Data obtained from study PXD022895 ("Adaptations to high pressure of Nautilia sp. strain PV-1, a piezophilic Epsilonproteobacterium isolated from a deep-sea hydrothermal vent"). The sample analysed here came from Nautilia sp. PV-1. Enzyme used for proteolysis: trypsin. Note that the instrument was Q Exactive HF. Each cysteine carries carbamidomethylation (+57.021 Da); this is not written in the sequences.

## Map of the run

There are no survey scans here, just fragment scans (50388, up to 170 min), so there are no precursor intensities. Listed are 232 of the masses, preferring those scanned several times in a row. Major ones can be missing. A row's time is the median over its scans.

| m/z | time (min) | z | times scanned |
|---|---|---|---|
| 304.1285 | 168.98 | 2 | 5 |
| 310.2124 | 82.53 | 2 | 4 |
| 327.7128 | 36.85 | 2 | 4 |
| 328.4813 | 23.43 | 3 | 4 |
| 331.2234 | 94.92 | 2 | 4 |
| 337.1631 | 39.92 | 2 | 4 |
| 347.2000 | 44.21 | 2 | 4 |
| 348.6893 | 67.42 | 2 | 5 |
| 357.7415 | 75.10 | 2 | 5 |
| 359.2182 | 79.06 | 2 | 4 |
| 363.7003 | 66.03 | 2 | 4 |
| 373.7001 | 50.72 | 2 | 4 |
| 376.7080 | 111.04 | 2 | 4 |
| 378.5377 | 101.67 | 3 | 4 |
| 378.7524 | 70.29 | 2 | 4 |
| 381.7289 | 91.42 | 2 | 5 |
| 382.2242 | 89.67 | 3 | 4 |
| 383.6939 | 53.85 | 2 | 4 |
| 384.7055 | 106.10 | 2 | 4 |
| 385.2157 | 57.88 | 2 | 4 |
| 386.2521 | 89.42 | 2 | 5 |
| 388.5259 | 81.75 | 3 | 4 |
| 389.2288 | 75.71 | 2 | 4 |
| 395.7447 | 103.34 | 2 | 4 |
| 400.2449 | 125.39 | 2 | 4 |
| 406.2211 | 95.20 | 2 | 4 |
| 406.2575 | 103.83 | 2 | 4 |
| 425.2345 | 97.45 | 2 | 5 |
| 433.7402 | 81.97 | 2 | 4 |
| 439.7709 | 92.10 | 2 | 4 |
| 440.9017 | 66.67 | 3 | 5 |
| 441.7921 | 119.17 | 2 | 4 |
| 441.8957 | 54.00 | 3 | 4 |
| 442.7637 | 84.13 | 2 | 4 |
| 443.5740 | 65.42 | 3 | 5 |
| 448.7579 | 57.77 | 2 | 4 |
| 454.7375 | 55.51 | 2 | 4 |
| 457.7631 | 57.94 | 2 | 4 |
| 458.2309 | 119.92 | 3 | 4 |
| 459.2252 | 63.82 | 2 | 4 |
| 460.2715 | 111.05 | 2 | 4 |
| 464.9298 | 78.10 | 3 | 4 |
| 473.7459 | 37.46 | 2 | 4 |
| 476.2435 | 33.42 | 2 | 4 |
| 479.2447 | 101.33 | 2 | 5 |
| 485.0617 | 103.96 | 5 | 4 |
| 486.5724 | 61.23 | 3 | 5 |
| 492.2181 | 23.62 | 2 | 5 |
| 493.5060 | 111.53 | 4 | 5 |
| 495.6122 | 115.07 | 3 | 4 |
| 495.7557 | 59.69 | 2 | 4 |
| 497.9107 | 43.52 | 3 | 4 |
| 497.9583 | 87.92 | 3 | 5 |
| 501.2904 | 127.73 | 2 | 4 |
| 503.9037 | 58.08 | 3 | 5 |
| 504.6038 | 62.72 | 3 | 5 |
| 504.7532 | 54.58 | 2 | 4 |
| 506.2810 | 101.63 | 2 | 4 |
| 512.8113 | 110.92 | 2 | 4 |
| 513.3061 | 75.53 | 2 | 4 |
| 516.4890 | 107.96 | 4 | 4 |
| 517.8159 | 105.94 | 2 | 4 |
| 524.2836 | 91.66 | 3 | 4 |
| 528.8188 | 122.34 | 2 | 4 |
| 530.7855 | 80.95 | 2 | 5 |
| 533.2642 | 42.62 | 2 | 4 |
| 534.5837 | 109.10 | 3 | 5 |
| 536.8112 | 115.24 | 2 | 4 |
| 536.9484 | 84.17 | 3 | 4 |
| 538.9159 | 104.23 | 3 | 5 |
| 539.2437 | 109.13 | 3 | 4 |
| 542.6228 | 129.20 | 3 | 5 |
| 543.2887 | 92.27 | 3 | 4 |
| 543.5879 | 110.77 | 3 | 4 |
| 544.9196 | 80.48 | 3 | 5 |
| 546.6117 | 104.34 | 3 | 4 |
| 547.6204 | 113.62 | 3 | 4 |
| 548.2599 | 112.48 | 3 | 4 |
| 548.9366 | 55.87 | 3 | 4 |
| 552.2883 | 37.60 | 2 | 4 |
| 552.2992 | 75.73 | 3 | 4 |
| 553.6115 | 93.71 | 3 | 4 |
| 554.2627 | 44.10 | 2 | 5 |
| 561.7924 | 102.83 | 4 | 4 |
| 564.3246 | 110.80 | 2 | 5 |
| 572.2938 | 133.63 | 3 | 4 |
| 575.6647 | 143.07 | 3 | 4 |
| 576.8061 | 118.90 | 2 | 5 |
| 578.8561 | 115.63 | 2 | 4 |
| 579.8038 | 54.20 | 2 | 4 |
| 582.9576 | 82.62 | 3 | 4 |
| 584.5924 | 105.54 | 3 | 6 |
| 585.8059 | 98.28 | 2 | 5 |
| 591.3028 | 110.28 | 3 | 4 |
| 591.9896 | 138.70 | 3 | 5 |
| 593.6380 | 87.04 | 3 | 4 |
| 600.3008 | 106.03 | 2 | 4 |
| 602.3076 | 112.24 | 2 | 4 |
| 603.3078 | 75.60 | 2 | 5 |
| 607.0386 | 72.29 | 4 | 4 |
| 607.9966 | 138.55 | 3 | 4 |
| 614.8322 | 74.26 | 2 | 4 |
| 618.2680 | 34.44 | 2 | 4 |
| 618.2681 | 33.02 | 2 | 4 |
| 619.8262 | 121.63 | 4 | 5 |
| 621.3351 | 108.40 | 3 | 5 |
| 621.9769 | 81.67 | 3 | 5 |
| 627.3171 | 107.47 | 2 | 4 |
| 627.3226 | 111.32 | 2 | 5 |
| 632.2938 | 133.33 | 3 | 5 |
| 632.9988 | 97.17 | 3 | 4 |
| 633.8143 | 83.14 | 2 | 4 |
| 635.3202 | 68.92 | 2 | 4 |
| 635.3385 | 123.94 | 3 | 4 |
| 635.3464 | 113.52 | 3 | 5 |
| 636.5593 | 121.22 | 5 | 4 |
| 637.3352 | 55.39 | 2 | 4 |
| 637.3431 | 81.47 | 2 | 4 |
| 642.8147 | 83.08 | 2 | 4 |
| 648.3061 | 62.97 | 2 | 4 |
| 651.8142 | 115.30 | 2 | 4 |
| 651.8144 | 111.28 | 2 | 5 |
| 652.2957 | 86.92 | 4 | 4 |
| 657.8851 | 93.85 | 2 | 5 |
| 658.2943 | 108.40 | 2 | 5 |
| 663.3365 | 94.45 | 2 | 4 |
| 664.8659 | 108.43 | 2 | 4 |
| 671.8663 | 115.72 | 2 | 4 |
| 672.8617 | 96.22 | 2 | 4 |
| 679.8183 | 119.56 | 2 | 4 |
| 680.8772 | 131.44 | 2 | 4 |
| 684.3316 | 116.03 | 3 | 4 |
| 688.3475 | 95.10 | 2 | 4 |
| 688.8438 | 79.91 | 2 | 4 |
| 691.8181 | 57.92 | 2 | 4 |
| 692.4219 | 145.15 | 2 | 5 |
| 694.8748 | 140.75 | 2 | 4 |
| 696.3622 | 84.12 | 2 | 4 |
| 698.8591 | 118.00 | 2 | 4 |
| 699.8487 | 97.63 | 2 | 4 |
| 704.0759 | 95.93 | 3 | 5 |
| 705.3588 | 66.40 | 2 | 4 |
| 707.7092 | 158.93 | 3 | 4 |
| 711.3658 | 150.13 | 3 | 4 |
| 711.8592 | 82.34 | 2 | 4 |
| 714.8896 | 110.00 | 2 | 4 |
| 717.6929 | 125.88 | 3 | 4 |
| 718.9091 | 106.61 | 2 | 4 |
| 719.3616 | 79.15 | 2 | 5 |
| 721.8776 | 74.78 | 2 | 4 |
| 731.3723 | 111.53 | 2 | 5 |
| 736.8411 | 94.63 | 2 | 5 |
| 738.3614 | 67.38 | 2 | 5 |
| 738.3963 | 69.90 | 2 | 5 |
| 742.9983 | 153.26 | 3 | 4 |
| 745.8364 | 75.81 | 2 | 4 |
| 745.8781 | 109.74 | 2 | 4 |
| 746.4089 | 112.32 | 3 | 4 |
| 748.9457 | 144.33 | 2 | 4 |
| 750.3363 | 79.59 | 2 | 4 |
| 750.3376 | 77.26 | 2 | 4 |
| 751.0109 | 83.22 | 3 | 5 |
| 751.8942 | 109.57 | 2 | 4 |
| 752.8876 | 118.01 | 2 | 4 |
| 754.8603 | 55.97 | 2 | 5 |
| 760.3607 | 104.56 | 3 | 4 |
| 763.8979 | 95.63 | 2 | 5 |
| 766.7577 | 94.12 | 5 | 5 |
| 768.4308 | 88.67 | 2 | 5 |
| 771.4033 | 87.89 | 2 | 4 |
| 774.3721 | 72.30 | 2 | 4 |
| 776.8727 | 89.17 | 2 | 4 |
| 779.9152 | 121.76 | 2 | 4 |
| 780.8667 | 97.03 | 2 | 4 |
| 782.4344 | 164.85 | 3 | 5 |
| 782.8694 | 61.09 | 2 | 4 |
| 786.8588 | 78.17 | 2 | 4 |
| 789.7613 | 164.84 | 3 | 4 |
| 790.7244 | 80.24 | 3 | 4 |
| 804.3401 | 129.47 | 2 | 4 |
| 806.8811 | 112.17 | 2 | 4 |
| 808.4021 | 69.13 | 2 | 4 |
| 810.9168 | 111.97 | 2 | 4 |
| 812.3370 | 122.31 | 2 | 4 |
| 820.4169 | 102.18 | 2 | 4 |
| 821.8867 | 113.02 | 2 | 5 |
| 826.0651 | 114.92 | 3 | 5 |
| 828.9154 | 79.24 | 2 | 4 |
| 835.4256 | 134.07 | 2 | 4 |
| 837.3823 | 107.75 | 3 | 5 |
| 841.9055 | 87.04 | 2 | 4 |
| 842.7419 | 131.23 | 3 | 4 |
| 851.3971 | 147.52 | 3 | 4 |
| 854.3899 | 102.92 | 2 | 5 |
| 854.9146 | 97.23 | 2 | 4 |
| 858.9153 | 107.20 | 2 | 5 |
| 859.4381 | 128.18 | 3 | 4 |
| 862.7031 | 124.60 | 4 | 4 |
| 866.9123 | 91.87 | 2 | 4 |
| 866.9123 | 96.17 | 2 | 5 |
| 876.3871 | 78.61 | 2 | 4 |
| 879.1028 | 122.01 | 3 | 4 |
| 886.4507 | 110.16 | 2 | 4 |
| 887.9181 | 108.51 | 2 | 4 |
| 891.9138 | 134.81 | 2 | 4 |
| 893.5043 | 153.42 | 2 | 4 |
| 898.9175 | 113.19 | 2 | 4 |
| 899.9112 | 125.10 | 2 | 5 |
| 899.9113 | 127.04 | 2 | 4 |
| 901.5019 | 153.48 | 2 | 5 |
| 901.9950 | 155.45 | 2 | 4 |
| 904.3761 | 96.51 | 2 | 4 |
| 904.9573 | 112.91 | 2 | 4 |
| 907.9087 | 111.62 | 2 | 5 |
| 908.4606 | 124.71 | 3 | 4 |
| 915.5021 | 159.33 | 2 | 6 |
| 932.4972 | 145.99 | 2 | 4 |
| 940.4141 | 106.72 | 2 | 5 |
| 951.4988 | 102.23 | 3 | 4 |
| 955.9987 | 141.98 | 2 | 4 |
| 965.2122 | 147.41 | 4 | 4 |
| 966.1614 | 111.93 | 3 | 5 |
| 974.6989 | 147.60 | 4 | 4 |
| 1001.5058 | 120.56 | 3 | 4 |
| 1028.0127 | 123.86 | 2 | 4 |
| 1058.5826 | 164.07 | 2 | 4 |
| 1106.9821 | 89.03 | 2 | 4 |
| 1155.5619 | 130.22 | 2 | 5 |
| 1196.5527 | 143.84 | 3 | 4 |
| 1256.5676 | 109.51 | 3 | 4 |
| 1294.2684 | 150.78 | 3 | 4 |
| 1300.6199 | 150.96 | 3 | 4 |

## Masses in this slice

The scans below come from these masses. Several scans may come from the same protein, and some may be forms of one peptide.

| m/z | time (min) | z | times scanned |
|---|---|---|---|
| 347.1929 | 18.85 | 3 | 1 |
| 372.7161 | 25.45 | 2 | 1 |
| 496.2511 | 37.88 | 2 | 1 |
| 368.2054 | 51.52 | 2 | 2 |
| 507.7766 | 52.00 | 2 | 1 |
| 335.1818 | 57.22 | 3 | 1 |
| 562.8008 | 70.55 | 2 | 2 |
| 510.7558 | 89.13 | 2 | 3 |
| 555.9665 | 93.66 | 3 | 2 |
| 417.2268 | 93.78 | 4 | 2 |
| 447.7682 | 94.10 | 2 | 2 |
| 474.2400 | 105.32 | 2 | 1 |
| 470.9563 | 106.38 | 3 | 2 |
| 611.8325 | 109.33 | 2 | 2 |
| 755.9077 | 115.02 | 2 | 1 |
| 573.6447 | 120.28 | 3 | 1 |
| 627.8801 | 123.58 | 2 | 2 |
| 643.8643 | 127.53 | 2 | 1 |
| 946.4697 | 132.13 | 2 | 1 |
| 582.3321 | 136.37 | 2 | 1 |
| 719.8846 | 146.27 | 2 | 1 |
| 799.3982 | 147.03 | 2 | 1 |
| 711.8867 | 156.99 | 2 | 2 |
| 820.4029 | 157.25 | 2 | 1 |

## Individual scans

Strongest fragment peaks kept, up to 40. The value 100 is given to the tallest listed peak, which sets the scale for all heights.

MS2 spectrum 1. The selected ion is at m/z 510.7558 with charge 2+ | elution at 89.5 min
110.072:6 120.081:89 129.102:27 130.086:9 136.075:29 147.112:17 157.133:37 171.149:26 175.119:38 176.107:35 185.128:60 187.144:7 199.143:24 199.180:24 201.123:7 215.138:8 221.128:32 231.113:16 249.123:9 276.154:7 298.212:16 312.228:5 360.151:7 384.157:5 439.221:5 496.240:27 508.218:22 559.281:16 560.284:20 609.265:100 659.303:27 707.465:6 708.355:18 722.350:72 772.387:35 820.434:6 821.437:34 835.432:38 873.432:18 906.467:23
Interpretation: FTLYGYEK
Confidence: near certain, 99%
Matched peaks: 120.081 imm. F | 772.387 y6 | 221.128 a2 | 136.075 imm. Y | 659.303 y5 | 496.240 y4 | 129.102 y1-H2O | 873.432 y7 | 147.112 y1 | 231.113 b2-H2O | 130.086 y1-NH3 | 249.123 b2 | 276.154 y2 | 384.157 int. YGY | 439.221 y3

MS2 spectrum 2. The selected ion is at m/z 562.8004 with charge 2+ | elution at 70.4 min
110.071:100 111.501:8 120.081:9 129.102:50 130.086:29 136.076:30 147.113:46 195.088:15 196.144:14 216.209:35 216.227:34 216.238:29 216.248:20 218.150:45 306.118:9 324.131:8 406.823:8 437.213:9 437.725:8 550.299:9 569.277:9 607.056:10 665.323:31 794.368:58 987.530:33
Interpretation: HGEILDEIAK
Confidence: near certain, 99%
Matched peaks: 110.071 imm. H | 794.368 b7 | 129.102 y1-H2O | 147.113 y1 | 218.150 y2 | 987.530 y9 | 665.323 b6 | 130.086 y1-NH3 | 195.088 b2 | 550.299 b5 | 437.213 b4 | 306.118 b3-H2O | 324.131 b3

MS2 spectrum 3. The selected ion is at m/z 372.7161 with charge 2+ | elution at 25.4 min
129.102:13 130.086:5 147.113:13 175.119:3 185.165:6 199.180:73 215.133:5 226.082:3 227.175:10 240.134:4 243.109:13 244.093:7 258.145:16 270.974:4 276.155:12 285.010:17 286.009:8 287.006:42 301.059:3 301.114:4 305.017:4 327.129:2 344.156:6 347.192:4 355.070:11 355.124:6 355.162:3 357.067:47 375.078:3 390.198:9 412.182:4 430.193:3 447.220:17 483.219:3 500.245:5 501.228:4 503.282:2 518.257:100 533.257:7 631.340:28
Interpretation: LLAGNEK
Confidence: likely, 70%
Alternative assignments: IIAGNEK (long shot, 30%)
Matched peaks, taking the likeliest candidate: 518.257 y5 | 199.180 a2 | 631.340 y6 | 447.220 y4 | 258.145 y2-H2O | 129.102 y1-H2O | 147.113 y1 | 243.109 int. AGN | 276.155 y2 | 227.175 b2 | 390.198 y3 | 244.093 int. NE | 130.086 y1-NH3 | 500.245 y5-H2O | 501.228 y5-NH3 | 301.114 int. GNE | 226.082 int. NE-H2O | 430.193 y4-NH3

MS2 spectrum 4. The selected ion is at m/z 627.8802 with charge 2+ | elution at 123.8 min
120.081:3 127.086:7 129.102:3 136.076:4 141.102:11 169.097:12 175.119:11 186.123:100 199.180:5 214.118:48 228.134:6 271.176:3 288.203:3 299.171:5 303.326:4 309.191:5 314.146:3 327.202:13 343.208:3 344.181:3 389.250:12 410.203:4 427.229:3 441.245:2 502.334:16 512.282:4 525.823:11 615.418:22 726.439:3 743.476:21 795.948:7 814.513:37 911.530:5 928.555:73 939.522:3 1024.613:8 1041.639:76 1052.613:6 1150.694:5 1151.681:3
Interpretation: not identified

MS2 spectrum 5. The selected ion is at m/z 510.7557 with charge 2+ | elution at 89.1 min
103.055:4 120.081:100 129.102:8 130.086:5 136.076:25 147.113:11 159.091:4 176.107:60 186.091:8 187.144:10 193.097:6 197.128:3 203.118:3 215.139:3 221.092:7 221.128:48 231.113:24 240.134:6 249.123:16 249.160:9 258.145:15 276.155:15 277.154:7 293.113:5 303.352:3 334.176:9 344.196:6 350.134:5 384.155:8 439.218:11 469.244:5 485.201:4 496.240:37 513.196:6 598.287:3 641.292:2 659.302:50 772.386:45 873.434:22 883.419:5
The same precursor as scan 1 and at about the same time. Shared peaks include that scan's b2, y1, y2, y3, y4, y5, y6 and y7.
Interpretation: FTLYGYEK
Confidence: near certain, 99%
Matched peaks: 120.081 imm. F | 659.302 y5 | 221.128 a2 | 772.386 y6 | 496.240 y4 | 136.076 imm. Y | 231.113 b2-H2O | 873.434 y7 | 249.123 b2 | 276.155 y2 | 258.145 y2-H2O | 147.113 y1 | 439.218 y3 | 187.144 int. TL-CO | 334.176 int. LYG | 249.160 int. LY-CO | 129.102 y1-H2O | 384.155 int. YGY | 221.092 int. YG | 277.154 int. LY | 513.196 int. YGYE | 344.196 b3-H2O | 193.097 int. YG-CO | 130.086 y1-NH3 | 350.134 int. GYE | 293.113 int. YE | 197.128 int. TL-H2O | 215.139 int. TL | 641.292 y5-H2O

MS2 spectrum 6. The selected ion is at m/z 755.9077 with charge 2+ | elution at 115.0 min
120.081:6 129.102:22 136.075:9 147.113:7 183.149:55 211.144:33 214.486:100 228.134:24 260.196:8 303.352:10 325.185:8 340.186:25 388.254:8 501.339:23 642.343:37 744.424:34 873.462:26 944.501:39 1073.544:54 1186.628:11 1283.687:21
Interpretation: no confident match

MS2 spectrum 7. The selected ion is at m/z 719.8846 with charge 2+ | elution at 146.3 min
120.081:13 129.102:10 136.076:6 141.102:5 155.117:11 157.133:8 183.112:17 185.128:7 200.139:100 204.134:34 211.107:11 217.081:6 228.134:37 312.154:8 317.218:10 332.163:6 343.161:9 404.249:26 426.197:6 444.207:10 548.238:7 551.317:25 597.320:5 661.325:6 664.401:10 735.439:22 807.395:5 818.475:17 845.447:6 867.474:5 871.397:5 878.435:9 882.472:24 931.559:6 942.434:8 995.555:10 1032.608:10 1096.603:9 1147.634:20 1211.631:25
Interpretation: NLDTLM(+15.99)ALFSIGK
Confidence: near certain, 99%
Matched peaks: 200.139 a2 | 228.134 b2 | 204.134 y2 | 404.249 y4 | 1211.631 y11 | 551.317 y5 | 882.472 y8 | 735.439 y7 | 1147.634 y11-CH4SO | 818.475 y8-CH4SO | 120.081 imm. F | 211.107 b2-NH3 | 129.102 y1-H2O | 1032.608 y10-CH4SO | 317.218 y3 | 444.207 b4 | 995.555 y9 | 664.401 y6 | 1096.603 y10 | 343.161 b3 | 157.133 int. AL-CO | 185.128 int. AL | 217.081 int. DT | 332.163 int. LM(+15.99)A | 426.197 b4-H2O | 931.559 y9-CH4SO | 597.320 y11-H2O(2+)

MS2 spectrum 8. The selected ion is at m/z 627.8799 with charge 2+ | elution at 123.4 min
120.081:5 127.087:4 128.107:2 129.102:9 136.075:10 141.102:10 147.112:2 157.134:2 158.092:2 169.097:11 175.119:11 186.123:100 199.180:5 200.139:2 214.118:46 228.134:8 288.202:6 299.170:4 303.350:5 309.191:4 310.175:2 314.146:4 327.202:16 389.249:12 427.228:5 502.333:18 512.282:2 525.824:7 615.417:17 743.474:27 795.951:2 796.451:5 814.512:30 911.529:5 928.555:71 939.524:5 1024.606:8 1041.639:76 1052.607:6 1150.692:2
Interpretation: none found

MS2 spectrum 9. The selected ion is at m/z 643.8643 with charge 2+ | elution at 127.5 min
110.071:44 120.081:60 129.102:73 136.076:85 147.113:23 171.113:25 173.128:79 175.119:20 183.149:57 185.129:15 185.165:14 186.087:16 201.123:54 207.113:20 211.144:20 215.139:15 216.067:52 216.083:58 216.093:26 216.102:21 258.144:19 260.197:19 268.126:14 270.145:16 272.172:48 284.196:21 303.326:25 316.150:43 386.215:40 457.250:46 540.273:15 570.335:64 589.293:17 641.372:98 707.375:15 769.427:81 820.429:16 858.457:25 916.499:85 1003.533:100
Interpretation: LGLSFQALANPR
Confidence: near certain, 99%
Matched peaks: 1003.533 y9 | 641.372 y6 | 916.499 y8 | 769.427 y7 | 173.128 int. LS-CO | 570.335 y5 | 120.081 imm. F | 201.123 int. LS | 272.172 y2 | 457.250 y4 | 386.215 y3 | 171.113 b2 | 284.196 b3 | 175.119 y1 | 258.144 int. GLS | 186.087 int. AN | 185.129 int. AL

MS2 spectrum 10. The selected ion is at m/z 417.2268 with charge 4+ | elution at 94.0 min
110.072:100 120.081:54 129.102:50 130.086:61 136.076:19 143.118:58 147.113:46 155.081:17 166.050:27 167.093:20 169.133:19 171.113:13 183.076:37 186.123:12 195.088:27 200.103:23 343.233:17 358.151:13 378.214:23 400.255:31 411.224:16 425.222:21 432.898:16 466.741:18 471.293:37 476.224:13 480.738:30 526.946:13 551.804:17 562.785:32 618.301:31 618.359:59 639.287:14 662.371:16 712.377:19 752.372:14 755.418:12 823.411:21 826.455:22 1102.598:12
Interpretation: AQGLGHYIAHFAGPVK
Confidence: near certain, 99%
Matched peaks: 110.072 imm. H | 130.086 y1-NH3 | 618.359 y6 | 143.118 int. GL-CO | 120.081 imm. F | 129.102 y1-H2O | 147.113 y1 | 183.076 b2-NH3 | 471.293 y5 | 400.255 y4 | 195.088 int. GH | 200.103 b2 | 378.214 y7(2+) | 826.455 y8 | 823.411 b8-NH3 | 167.093 int. GH-CO | 136.076 imm. Y | 155.081 int. GP | 551.804 y10(2+) | 343.233 y3 | 432.898 y12(3+) | 358.151 int. GHY | 171.113 int. GL | 755.418 y7 | 1102.598 y10

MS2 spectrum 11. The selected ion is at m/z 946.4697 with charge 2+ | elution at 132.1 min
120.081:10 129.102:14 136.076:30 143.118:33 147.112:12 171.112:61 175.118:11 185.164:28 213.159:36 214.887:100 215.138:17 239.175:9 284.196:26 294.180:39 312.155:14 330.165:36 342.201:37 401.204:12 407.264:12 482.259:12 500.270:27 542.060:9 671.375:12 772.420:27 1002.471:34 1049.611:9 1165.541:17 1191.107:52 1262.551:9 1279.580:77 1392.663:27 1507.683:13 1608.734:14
Interpretation: AVITDINYDDTTYIFK
Confidence: near certain, 99%
Matched peaks: 1279.580 y10 | 171.112 b2 | 294.180 y2 | 213.159 int. VI | 330.165 int. ITD | 1002.471 y8 | 143.118 a2 | 136.076 imm. Y | 185.164 int. VI-CO | 1392.663 y11 | 772.420 y6 | 500.270 b5 | 284.196 b3 | 1165.541 y9 | 215.138 int. IT | 312.155 int. ITD-H2O | 1608.734 y13 | 129.102 y1-H2O | 1507.683 y12 | 671.375 y5 | 147.112 y1 | 482.259 b5-H2O | 407.264 y3 | 120.081 imm. F | 1262.551 y10-NH3

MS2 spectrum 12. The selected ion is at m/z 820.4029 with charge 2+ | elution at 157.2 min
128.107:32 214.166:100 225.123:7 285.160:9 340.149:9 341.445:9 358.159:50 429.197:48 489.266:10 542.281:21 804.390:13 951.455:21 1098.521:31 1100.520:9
Interpretation: (+42.01)-LSDALFFWENDLK
Confidence: very likely, 90%
Matched peaks: 358.159 b3 | 429.197 b4 | 128.107 a1 | 1098.521 y8 | 951.455 y7 | 542.281 b5 | 804.390 y6 | 489.266 y4 | 340.149 b3-H2O | 225.123 b2-H2O

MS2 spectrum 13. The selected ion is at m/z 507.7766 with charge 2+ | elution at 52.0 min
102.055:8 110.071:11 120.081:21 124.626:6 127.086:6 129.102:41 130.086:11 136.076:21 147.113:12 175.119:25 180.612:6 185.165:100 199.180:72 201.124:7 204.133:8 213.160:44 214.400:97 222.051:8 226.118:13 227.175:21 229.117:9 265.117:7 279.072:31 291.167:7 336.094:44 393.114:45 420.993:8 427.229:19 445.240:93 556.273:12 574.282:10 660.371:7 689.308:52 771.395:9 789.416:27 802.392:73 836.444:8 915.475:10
Interpretation: VLIDEPGSGK
Confidence: near certain, 99%
Matched peaks: 185.165 a2 | 445.240 y5 | 802.392 y8 | 199.180 int. LI-CO | 689.308 y7 | 213.160 b2 | 129.102 y1-H2O | 227.175 int. LI | 427.229 y5-H2O | 556.273 y6-H2O | 147.113 y1 | 130.086 y1-NH3 | 574.282 y6 | 915.475 y9 | 229.117 int. ID | 204.133 y2 | 102.055 imm. E | 291.167 y3 | 201.124 int. ID-CO

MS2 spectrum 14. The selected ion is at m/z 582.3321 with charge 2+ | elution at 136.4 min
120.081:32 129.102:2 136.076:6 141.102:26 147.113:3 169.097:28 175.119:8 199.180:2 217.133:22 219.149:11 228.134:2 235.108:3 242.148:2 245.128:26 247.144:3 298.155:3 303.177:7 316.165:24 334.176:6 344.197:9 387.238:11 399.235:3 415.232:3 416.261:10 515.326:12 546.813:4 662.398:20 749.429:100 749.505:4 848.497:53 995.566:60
Interpretation: APFVSFVLGAR
Confidence: near certain, 99%
Matched peaks: 749.429 y7 | 995.566 y9 | 848.497 y8 | 120.081 imm. F | 169.097 b2 | 245.128 int. PF | 141.102 a2 | 316.165 b3 | 217.133 int. PF-CO | 662.398 y6 | 515.326 y5 | 387.238 a4 | 219.149 int. FV-CO | 416.261 y4 | 344.197 int. PFV | 175.119 y1 | 303.177 y3 | 334.176 int. FVS | 546.813 y10(2+) | 298.155 b3-H2O | 399.235 y4-NH3 | 235.108 int. SF | 415.232 b4 | 247.144 int. FV | 242.148 int. LGA

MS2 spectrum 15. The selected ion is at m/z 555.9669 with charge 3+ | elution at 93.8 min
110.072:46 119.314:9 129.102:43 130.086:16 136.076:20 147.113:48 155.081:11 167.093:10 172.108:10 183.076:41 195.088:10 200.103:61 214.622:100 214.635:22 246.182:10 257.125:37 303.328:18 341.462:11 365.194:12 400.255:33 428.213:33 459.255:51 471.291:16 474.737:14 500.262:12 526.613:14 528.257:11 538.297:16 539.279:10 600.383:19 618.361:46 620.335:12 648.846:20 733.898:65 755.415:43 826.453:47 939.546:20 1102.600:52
The same neutral mass as scan 10, at another charge and at about the same time. Shared peaks include scan 10's b2, y1, y4, y5, y6, y7, y8 and y10.
Interpretation: AQGLGHYIAHFAGPVK
Confidence: near certain, 99%
Matched peaks: 733.898 y14(2+) | 200.103 b2 | 1102.600 y10 | 147.113 y1 | 826.453 y8 | 618.361 y6 | 110.072 imm. H | 129.102 y1-H2O | 755.415 y7 | 183.076 b2-NH3 | 257.125 b3 | 400.255 y4 | 136.076 imm. Y | 939.546 y9 | 648.846 y12(2+) | 130.086 y1-NH3 | 471.291 y5 | 620.335 y11(2+) | 365.194 int. GLGH | 155.081 int. GP | 246.182 y2 | 195.088 int. GH | 167.093 int. GH-CO | 172.108 a2

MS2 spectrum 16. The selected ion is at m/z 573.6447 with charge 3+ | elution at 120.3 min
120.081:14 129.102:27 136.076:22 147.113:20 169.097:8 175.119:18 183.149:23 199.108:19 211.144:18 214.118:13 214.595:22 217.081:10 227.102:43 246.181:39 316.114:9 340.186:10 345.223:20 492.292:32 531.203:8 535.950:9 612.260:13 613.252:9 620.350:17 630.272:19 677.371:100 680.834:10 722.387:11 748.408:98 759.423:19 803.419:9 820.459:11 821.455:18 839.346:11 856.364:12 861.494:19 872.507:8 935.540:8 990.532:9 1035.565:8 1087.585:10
Interpretation: IPETN(+0.98)KYLGEIVDVK
Confidence: very likely, 95%
Matched peaks: 246.181 y2 | 129.102 y1-H2O | 183.149 a2 | 136.076 imm. Y | 147.113 y1 | 759.423 y7 | 211.144 b2 | 340.186 b3 | 535.950 y14(3+) | 803.419 y14(2+) | 1035.565 y9 | 872.507 y8

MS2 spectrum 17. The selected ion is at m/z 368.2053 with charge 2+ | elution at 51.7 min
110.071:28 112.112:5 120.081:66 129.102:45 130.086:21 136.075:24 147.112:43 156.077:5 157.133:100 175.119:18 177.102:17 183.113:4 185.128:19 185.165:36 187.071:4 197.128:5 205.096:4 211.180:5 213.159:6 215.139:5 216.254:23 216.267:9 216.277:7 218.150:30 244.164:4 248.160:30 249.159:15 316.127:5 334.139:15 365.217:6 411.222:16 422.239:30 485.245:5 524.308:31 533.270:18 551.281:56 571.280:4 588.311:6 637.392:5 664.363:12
Interpretation: ALEGFAK
Confidence: near certain, 99%
Matched peaks: 157.133 a2 | 120.081 imm. F | 551.281 y5 | 129.102 y1-H2O | 147.112 y1 | 218.150 y2 | 422.239 y4 | 130.086 y1-NH3 | 185.128 b2 | 533.270 y5-H2O | 177.102 int. GF-CO | 334.139 int. EGF | 664.363 y6 | 365.217 y3 | 316.127 int. EGF-H2O | 571.280 b6-H2O | 187.071 int. EG | 205.096 int. GF

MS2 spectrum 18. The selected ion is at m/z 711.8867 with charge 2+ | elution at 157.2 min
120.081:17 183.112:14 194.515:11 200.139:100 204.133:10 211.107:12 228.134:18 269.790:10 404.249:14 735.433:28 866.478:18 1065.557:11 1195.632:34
Compared with scan 7, this peptide measures about 16.00 Da lighter. The peaks in common include scan 7's b2, y2, y4 and y7. Shifted by that mass: scan 7's y8 to 866.478, y11 to 1195.632.
Interpretation: NLDTLMALFSIGK
Confidence: very likely, 90%
Matched peaks: 200.139 a2 | 1195.632 y11 | 735.433 y7 | 228.134 b2 | 866.478 y8 | 120.081 imm. F | 404.249 y4 | 211.107 b2-NH3 | 204.133 y2

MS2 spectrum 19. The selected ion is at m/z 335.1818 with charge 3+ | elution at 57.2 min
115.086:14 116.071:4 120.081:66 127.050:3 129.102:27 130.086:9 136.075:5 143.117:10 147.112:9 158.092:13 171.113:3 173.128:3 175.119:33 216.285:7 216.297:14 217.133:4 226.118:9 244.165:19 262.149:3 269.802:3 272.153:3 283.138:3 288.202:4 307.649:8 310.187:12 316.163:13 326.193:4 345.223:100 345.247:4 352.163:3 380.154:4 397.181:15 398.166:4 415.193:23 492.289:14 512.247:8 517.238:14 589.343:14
Interpretation: GNKDPFGLR
Confidence: near certain, 99%
Matched peaks: 345.223 y3 | 120.081 imm. F | 175.119 y1 | 415.193 b4 | 397.181 b4-H2O | 492.289 y4 | 589.343 y5 | 158.092 y1-NH3 | 143.117 int. GL-CO | 512.247 b5 | 398.166 b4-NH3 | 288.202 y2 | 171.113 int. GL | 283.138 b3-NH3

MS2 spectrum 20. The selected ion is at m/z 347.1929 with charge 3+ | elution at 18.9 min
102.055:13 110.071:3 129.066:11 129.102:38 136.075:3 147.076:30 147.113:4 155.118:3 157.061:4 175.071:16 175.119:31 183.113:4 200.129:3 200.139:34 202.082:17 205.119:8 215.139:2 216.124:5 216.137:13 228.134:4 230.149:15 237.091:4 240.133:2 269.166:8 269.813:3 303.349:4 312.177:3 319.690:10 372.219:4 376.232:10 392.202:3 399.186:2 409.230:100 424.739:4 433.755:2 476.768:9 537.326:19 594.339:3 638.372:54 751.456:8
Interpretation: SSNITKPHR
Confidence: near certain, 99%
Matched peaks: 409.230 y3 | 638.372 y5 | 200.139 int. NI-CO | 175.119 y1 | 147.076 a2 | 537.326 y4 | 202.082 int. SN | 175.071 b2 | 230.149 int. TK | 376.232 y6(2+) | 319.690 y5(2+) | 476.768 y8(2+) | 751.456 y6 | 205.119 y3(2+) | 269.166 y4(2+) | 424.739 y7-NH3(2+) | 157.061 b2-H2O | 228.134 int. NI | 392.202 y3-NH3 | 312.177 y2 | 110.071 imm. H | 215.139 int. IT

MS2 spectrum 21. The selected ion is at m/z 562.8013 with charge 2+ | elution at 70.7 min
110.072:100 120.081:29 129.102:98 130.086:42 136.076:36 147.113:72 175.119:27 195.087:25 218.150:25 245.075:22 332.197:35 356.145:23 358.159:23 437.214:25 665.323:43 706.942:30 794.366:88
Same precursor as scan 2 and at about the same time. Shared peaks include that scan's b2, b4, b6, b7, y1 and y2.
Interpretation: HGEILDEIAK
Confidence: near certain, 99%
Matched peaks: 110.072 imm. H | 129.102 y1-H2O | 794.366 b7 | 147.113 y1 | 665.323 b6 | 130.086 y1-NH3 | 195.087 b2 | 218.150 y2 | 437.214 b4 | 358.159 int. LDE | 245.075 int. DE

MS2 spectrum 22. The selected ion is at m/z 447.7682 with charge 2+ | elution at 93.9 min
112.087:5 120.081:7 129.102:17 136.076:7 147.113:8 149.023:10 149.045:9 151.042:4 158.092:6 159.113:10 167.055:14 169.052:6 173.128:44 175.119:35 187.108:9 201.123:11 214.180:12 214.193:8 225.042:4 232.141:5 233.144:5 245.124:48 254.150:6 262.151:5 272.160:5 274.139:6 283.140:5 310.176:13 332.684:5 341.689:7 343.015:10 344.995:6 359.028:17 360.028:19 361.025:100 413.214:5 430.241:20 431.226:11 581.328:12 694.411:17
Interpretation: SLIASIYK
Confidence: likely, 70%
Alternative assignments: something unlisted (long shot, 30%)
Matched peaks: 173.128 a2 | 694.411 y6 | 129.102 y1-H2O | 310.176 y2 | 581.328 y5 | 201.123 b2 | 147.113 y1 | 136.076 imm. Y | 254.150 int. IAS-H2O | 272.160 int. IAS

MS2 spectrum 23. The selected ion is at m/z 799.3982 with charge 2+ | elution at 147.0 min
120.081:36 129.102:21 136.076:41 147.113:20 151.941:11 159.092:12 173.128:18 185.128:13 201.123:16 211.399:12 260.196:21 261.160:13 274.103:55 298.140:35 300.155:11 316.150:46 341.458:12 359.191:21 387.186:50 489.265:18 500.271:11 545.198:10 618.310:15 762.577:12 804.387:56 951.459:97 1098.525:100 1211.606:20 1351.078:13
Relative to scan 12, this peptide measures about 42.01 Da lighter. Shared peaks include that scan's y4, y6, y7 and y8. Shifted by that mass: scan 12's b3 to 316.150, b4 to 387.186, b5 to 500.271.
Interpretation: LSDALFFWENDLK
Confidence: near certain, 99%
Matched peaks: 1098.525 y8 | 951.459 y7 | 804.387 y6 | 274.103 int. SDA | 387.186 b4 | 316.150 b3 | 120.081 imm. F | 298.140 b3-H2O | 129.102 y1-H2O | 359.191 a4 | 260.196 y2 | 1211.606 y9 | 147.113 y1 | 173.128 a2 | 489.265 y4 | 201.123 b2 | 618.310 y5 | 185.128 int. AL | 261.160 int. LF | 159.092 imm. W | 500.271 b5 | 300.155 int. DAL | 545.198 int. WEND

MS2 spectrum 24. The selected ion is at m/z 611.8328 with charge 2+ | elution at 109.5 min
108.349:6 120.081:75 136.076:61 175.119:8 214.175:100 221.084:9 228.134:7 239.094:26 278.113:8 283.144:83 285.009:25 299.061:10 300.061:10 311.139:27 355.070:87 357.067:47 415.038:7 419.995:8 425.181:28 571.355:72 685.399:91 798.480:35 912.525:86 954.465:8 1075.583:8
Interpretation: unknown

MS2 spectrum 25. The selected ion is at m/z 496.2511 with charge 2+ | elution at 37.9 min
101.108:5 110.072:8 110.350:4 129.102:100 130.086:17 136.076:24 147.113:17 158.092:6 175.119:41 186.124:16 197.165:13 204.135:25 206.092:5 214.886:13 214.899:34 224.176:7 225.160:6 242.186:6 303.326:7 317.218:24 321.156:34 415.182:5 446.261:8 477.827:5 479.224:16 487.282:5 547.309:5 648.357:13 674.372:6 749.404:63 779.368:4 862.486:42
Interpretation: unassigned
A peptide near this m/z would explain some peaks: KLTTTELGK (2+), giving 147.113 y1 | 204.135 y2 | 242.186 b2 | 317.218 y3 | 446.261 y4 | 547.309 y5 | 648.357 y6 | 674.372 b6 | 749.404 y7 | 862.486 y8

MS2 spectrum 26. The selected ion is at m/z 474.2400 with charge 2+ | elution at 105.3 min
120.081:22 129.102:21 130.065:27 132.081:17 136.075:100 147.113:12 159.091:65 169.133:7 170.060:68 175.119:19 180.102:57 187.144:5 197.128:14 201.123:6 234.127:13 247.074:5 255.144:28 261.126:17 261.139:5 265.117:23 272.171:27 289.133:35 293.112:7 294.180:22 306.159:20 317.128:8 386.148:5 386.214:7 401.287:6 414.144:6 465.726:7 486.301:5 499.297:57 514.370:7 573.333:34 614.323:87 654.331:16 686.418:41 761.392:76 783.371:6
Interpretation: WFDINPR
Confidence: near certain, 99%
Matched peaks: 614.323 y5 | 761.392 y6 | 159.091 imm. W | 499.297 y4 | 255.144 y2-NH3 | 272.171 y2 | 120.081 imm. F | 306.159 a2 | 175.119 y1 | 386.214 y3 | 465.726 p-NH3(2+)

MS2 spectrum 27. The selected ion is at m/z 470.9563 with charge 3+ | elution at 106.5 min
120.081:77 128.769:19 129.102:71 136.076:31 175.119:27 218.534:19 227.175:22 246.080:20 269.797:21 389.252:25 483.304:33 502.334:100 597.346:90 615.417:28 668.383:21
Interpretation: RNVLNAQIISLR(+14.02)
Confidence: toss-up, 55%
Alternative assignments: something unlisted (toss-up, 45%)
Matched peaks: 502.334 y4 | 597.346 b5 | 483.304 b4 | 615.417 y5 | 389.252 y3 | 227.175 int. II | 668.383 b6

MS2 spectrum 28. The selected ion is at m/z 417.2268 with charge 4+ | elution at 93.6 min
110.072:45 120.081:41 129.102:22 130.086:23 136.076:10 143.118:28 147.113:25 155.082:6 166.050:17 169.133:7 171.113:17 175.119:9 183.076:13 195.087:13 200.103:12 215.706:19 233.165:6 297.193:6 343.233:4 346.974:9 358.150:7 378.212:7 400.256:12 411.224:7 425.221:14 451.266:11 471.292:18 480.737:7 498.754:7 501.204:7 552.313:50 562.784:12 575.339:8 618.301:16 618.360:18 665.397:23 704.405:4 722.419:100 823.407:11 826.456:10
Same precursor as scan 10 and at about the same time. The peaks in common include that scan's b2, y1, y3, y4, y5, y6, y7(2+) and y8.
Interpretation: AQGLGHYIAHFAGPVK
Confidence: near certain, 99%
Matched peaks: 110.072 imm. H | 120.081 imm. F | 147.113 y1 | 130.086 y1-NH3 | 129.102 y1-H2O | 471.292 y5 | 618.360 y6 | 183.076 b2-NH3 | 400.256 y4 | 200.103 b2 | 823.407 b8-NH3 | 136.076 imm. Y | 826.456 y8 | 378.212 y7(2+) | 358.150 int. GHY | 343.233 y3

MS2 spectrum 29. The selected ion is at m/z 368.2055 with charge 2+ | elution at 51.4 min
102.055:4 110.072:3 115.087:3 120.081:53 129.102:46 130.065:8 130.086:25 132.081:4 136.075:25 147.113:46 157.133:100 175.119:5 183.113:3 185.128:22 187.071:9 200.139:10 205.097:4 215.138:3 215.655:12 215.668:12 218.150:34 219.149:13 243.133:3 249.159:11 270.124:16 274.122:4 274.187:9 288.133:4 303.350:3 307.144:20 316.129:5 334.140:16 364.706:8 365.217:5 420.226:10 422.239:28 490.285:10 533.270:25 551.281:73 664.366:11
Same precursor as scan 17 and at about the same time. The peaks in common include scan 17's b2, y1, y2, y3, y4, y5 and y6.
Interpretation: ALEGFAK
Confidence: near certain, 99%
Matched peaks: 157.133 a2 | 551.281 y5 | 120.081 imm. F | 129.102 y1-H2O | 147.113 y1 | 218.150 y2 | 422.239 y4 | 130.086 y1-NH3 | 533.270 y5-H2O | 185.128 b2 | 334.140 int. EGF | 664.366 y6 | 200.139 y2-H2O | 187.071 int. EG | 316.129 int. EGF-H2O | 365.217 y3 | 205.097 int. GF | 102.055 imm. E | 243.133 int. LE | 215.138 int. LE-CO

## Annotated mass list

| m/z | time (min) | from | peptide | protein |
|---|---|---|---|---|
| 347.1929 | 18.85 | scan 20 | SSNITKPHR | glyS |
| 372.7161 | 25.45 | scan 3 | LLAGNEK (I or L uncertain) | glyS |
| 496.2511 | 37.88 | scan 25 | not assigned | - |
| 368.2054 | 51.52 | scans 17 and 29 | ALEGFAK | glyS |
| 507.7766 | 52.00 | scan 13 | VLIDEPGSGK | miaB |
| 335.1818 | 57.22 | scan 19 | GNKDPFGLR | glyS |
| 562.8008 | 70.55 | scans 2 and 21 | HGEILDEIAK | miaB |
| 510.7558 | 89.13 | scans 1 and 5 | FTLYGYEK | Uncharacterized protein (B9L5M0) |
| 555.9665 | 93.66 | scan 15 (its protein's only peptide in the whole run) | AQGLGHYIAHFAGPVK | atpB (rests on one peptide) |
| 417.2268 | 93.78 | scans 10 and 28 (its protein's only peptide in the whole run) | AQGLGHYIAHFAGPVK | atpB (rests on one peptide) |
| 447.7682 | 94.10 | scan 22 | SLIASIYK (uncertain) | glyS, if the peptide is right |
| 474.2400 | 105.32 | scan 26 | WFDINPR | protein acetyllysine N-acetyltransferase (B9L852) |
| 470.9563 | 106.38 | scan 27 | RNVLNAQIISLR(+14.02) (uncertain) | Uncharacterized protein (B9L5M0), if the peptide is right |
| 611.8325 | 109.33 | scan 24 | not assigned | - |
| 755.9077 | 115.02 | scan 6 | not assigned | - |
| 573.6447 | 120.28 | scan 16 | IPETN(+0.98)KYLGEIVDVK | miaB |
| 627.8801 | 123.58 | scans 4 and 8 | not assigned | - |
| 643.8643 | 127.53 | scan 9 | LGLSFQALANPR | protein acetyllysine N-acetyltransferase (B9L852) |
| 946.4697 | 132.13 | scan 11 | AVITDINYDDTTYIFK | miaB |
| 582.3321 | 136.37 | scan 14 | APFVSFVLGAR | miaB |
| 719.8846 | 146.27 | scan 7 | NLDTLM(+15.99)ALFSIGK | glyS |
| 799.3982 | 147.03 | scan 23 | LSDALFFWENDLK | glyS |
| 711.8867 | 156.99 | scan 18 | NLDTLMALFSIGK | glyS |
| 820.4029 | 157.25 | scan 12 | (+42.01)-LSDALFFWENDLK | glyS |

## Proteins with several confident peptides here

- Scans 2, 11, 13, 14, 16 and 21: 5 peptides of tRNA-2-methylthio-N(6)-dimethylallyladenosine synthase (miaB, B9L7T3, Nautilia profundicola). These scans cover residues 90-100, 114-129, 358-367, 376-385 and 394-408 of its 422 residues.
- Scans 3, 7, 12, 17, 18, 19, 20, 23 and 29: 6 peptides of Glycine--tRNA ligase beta subunit (glyS, B9L938, Nautilia profundicola). These scans cover residues 84-90, 176-184, 306-312, 318-330, 440-452 and 456-464 of its 657 residues. Scan 22 may belong here too.
- Scans 9 and 26: 2 peptides of protein acetyllysine N-acetyltransferase (NAMH_0387, B9L852, Nautilia profundicola). These scans cover residues 50-68 of its 264 residues.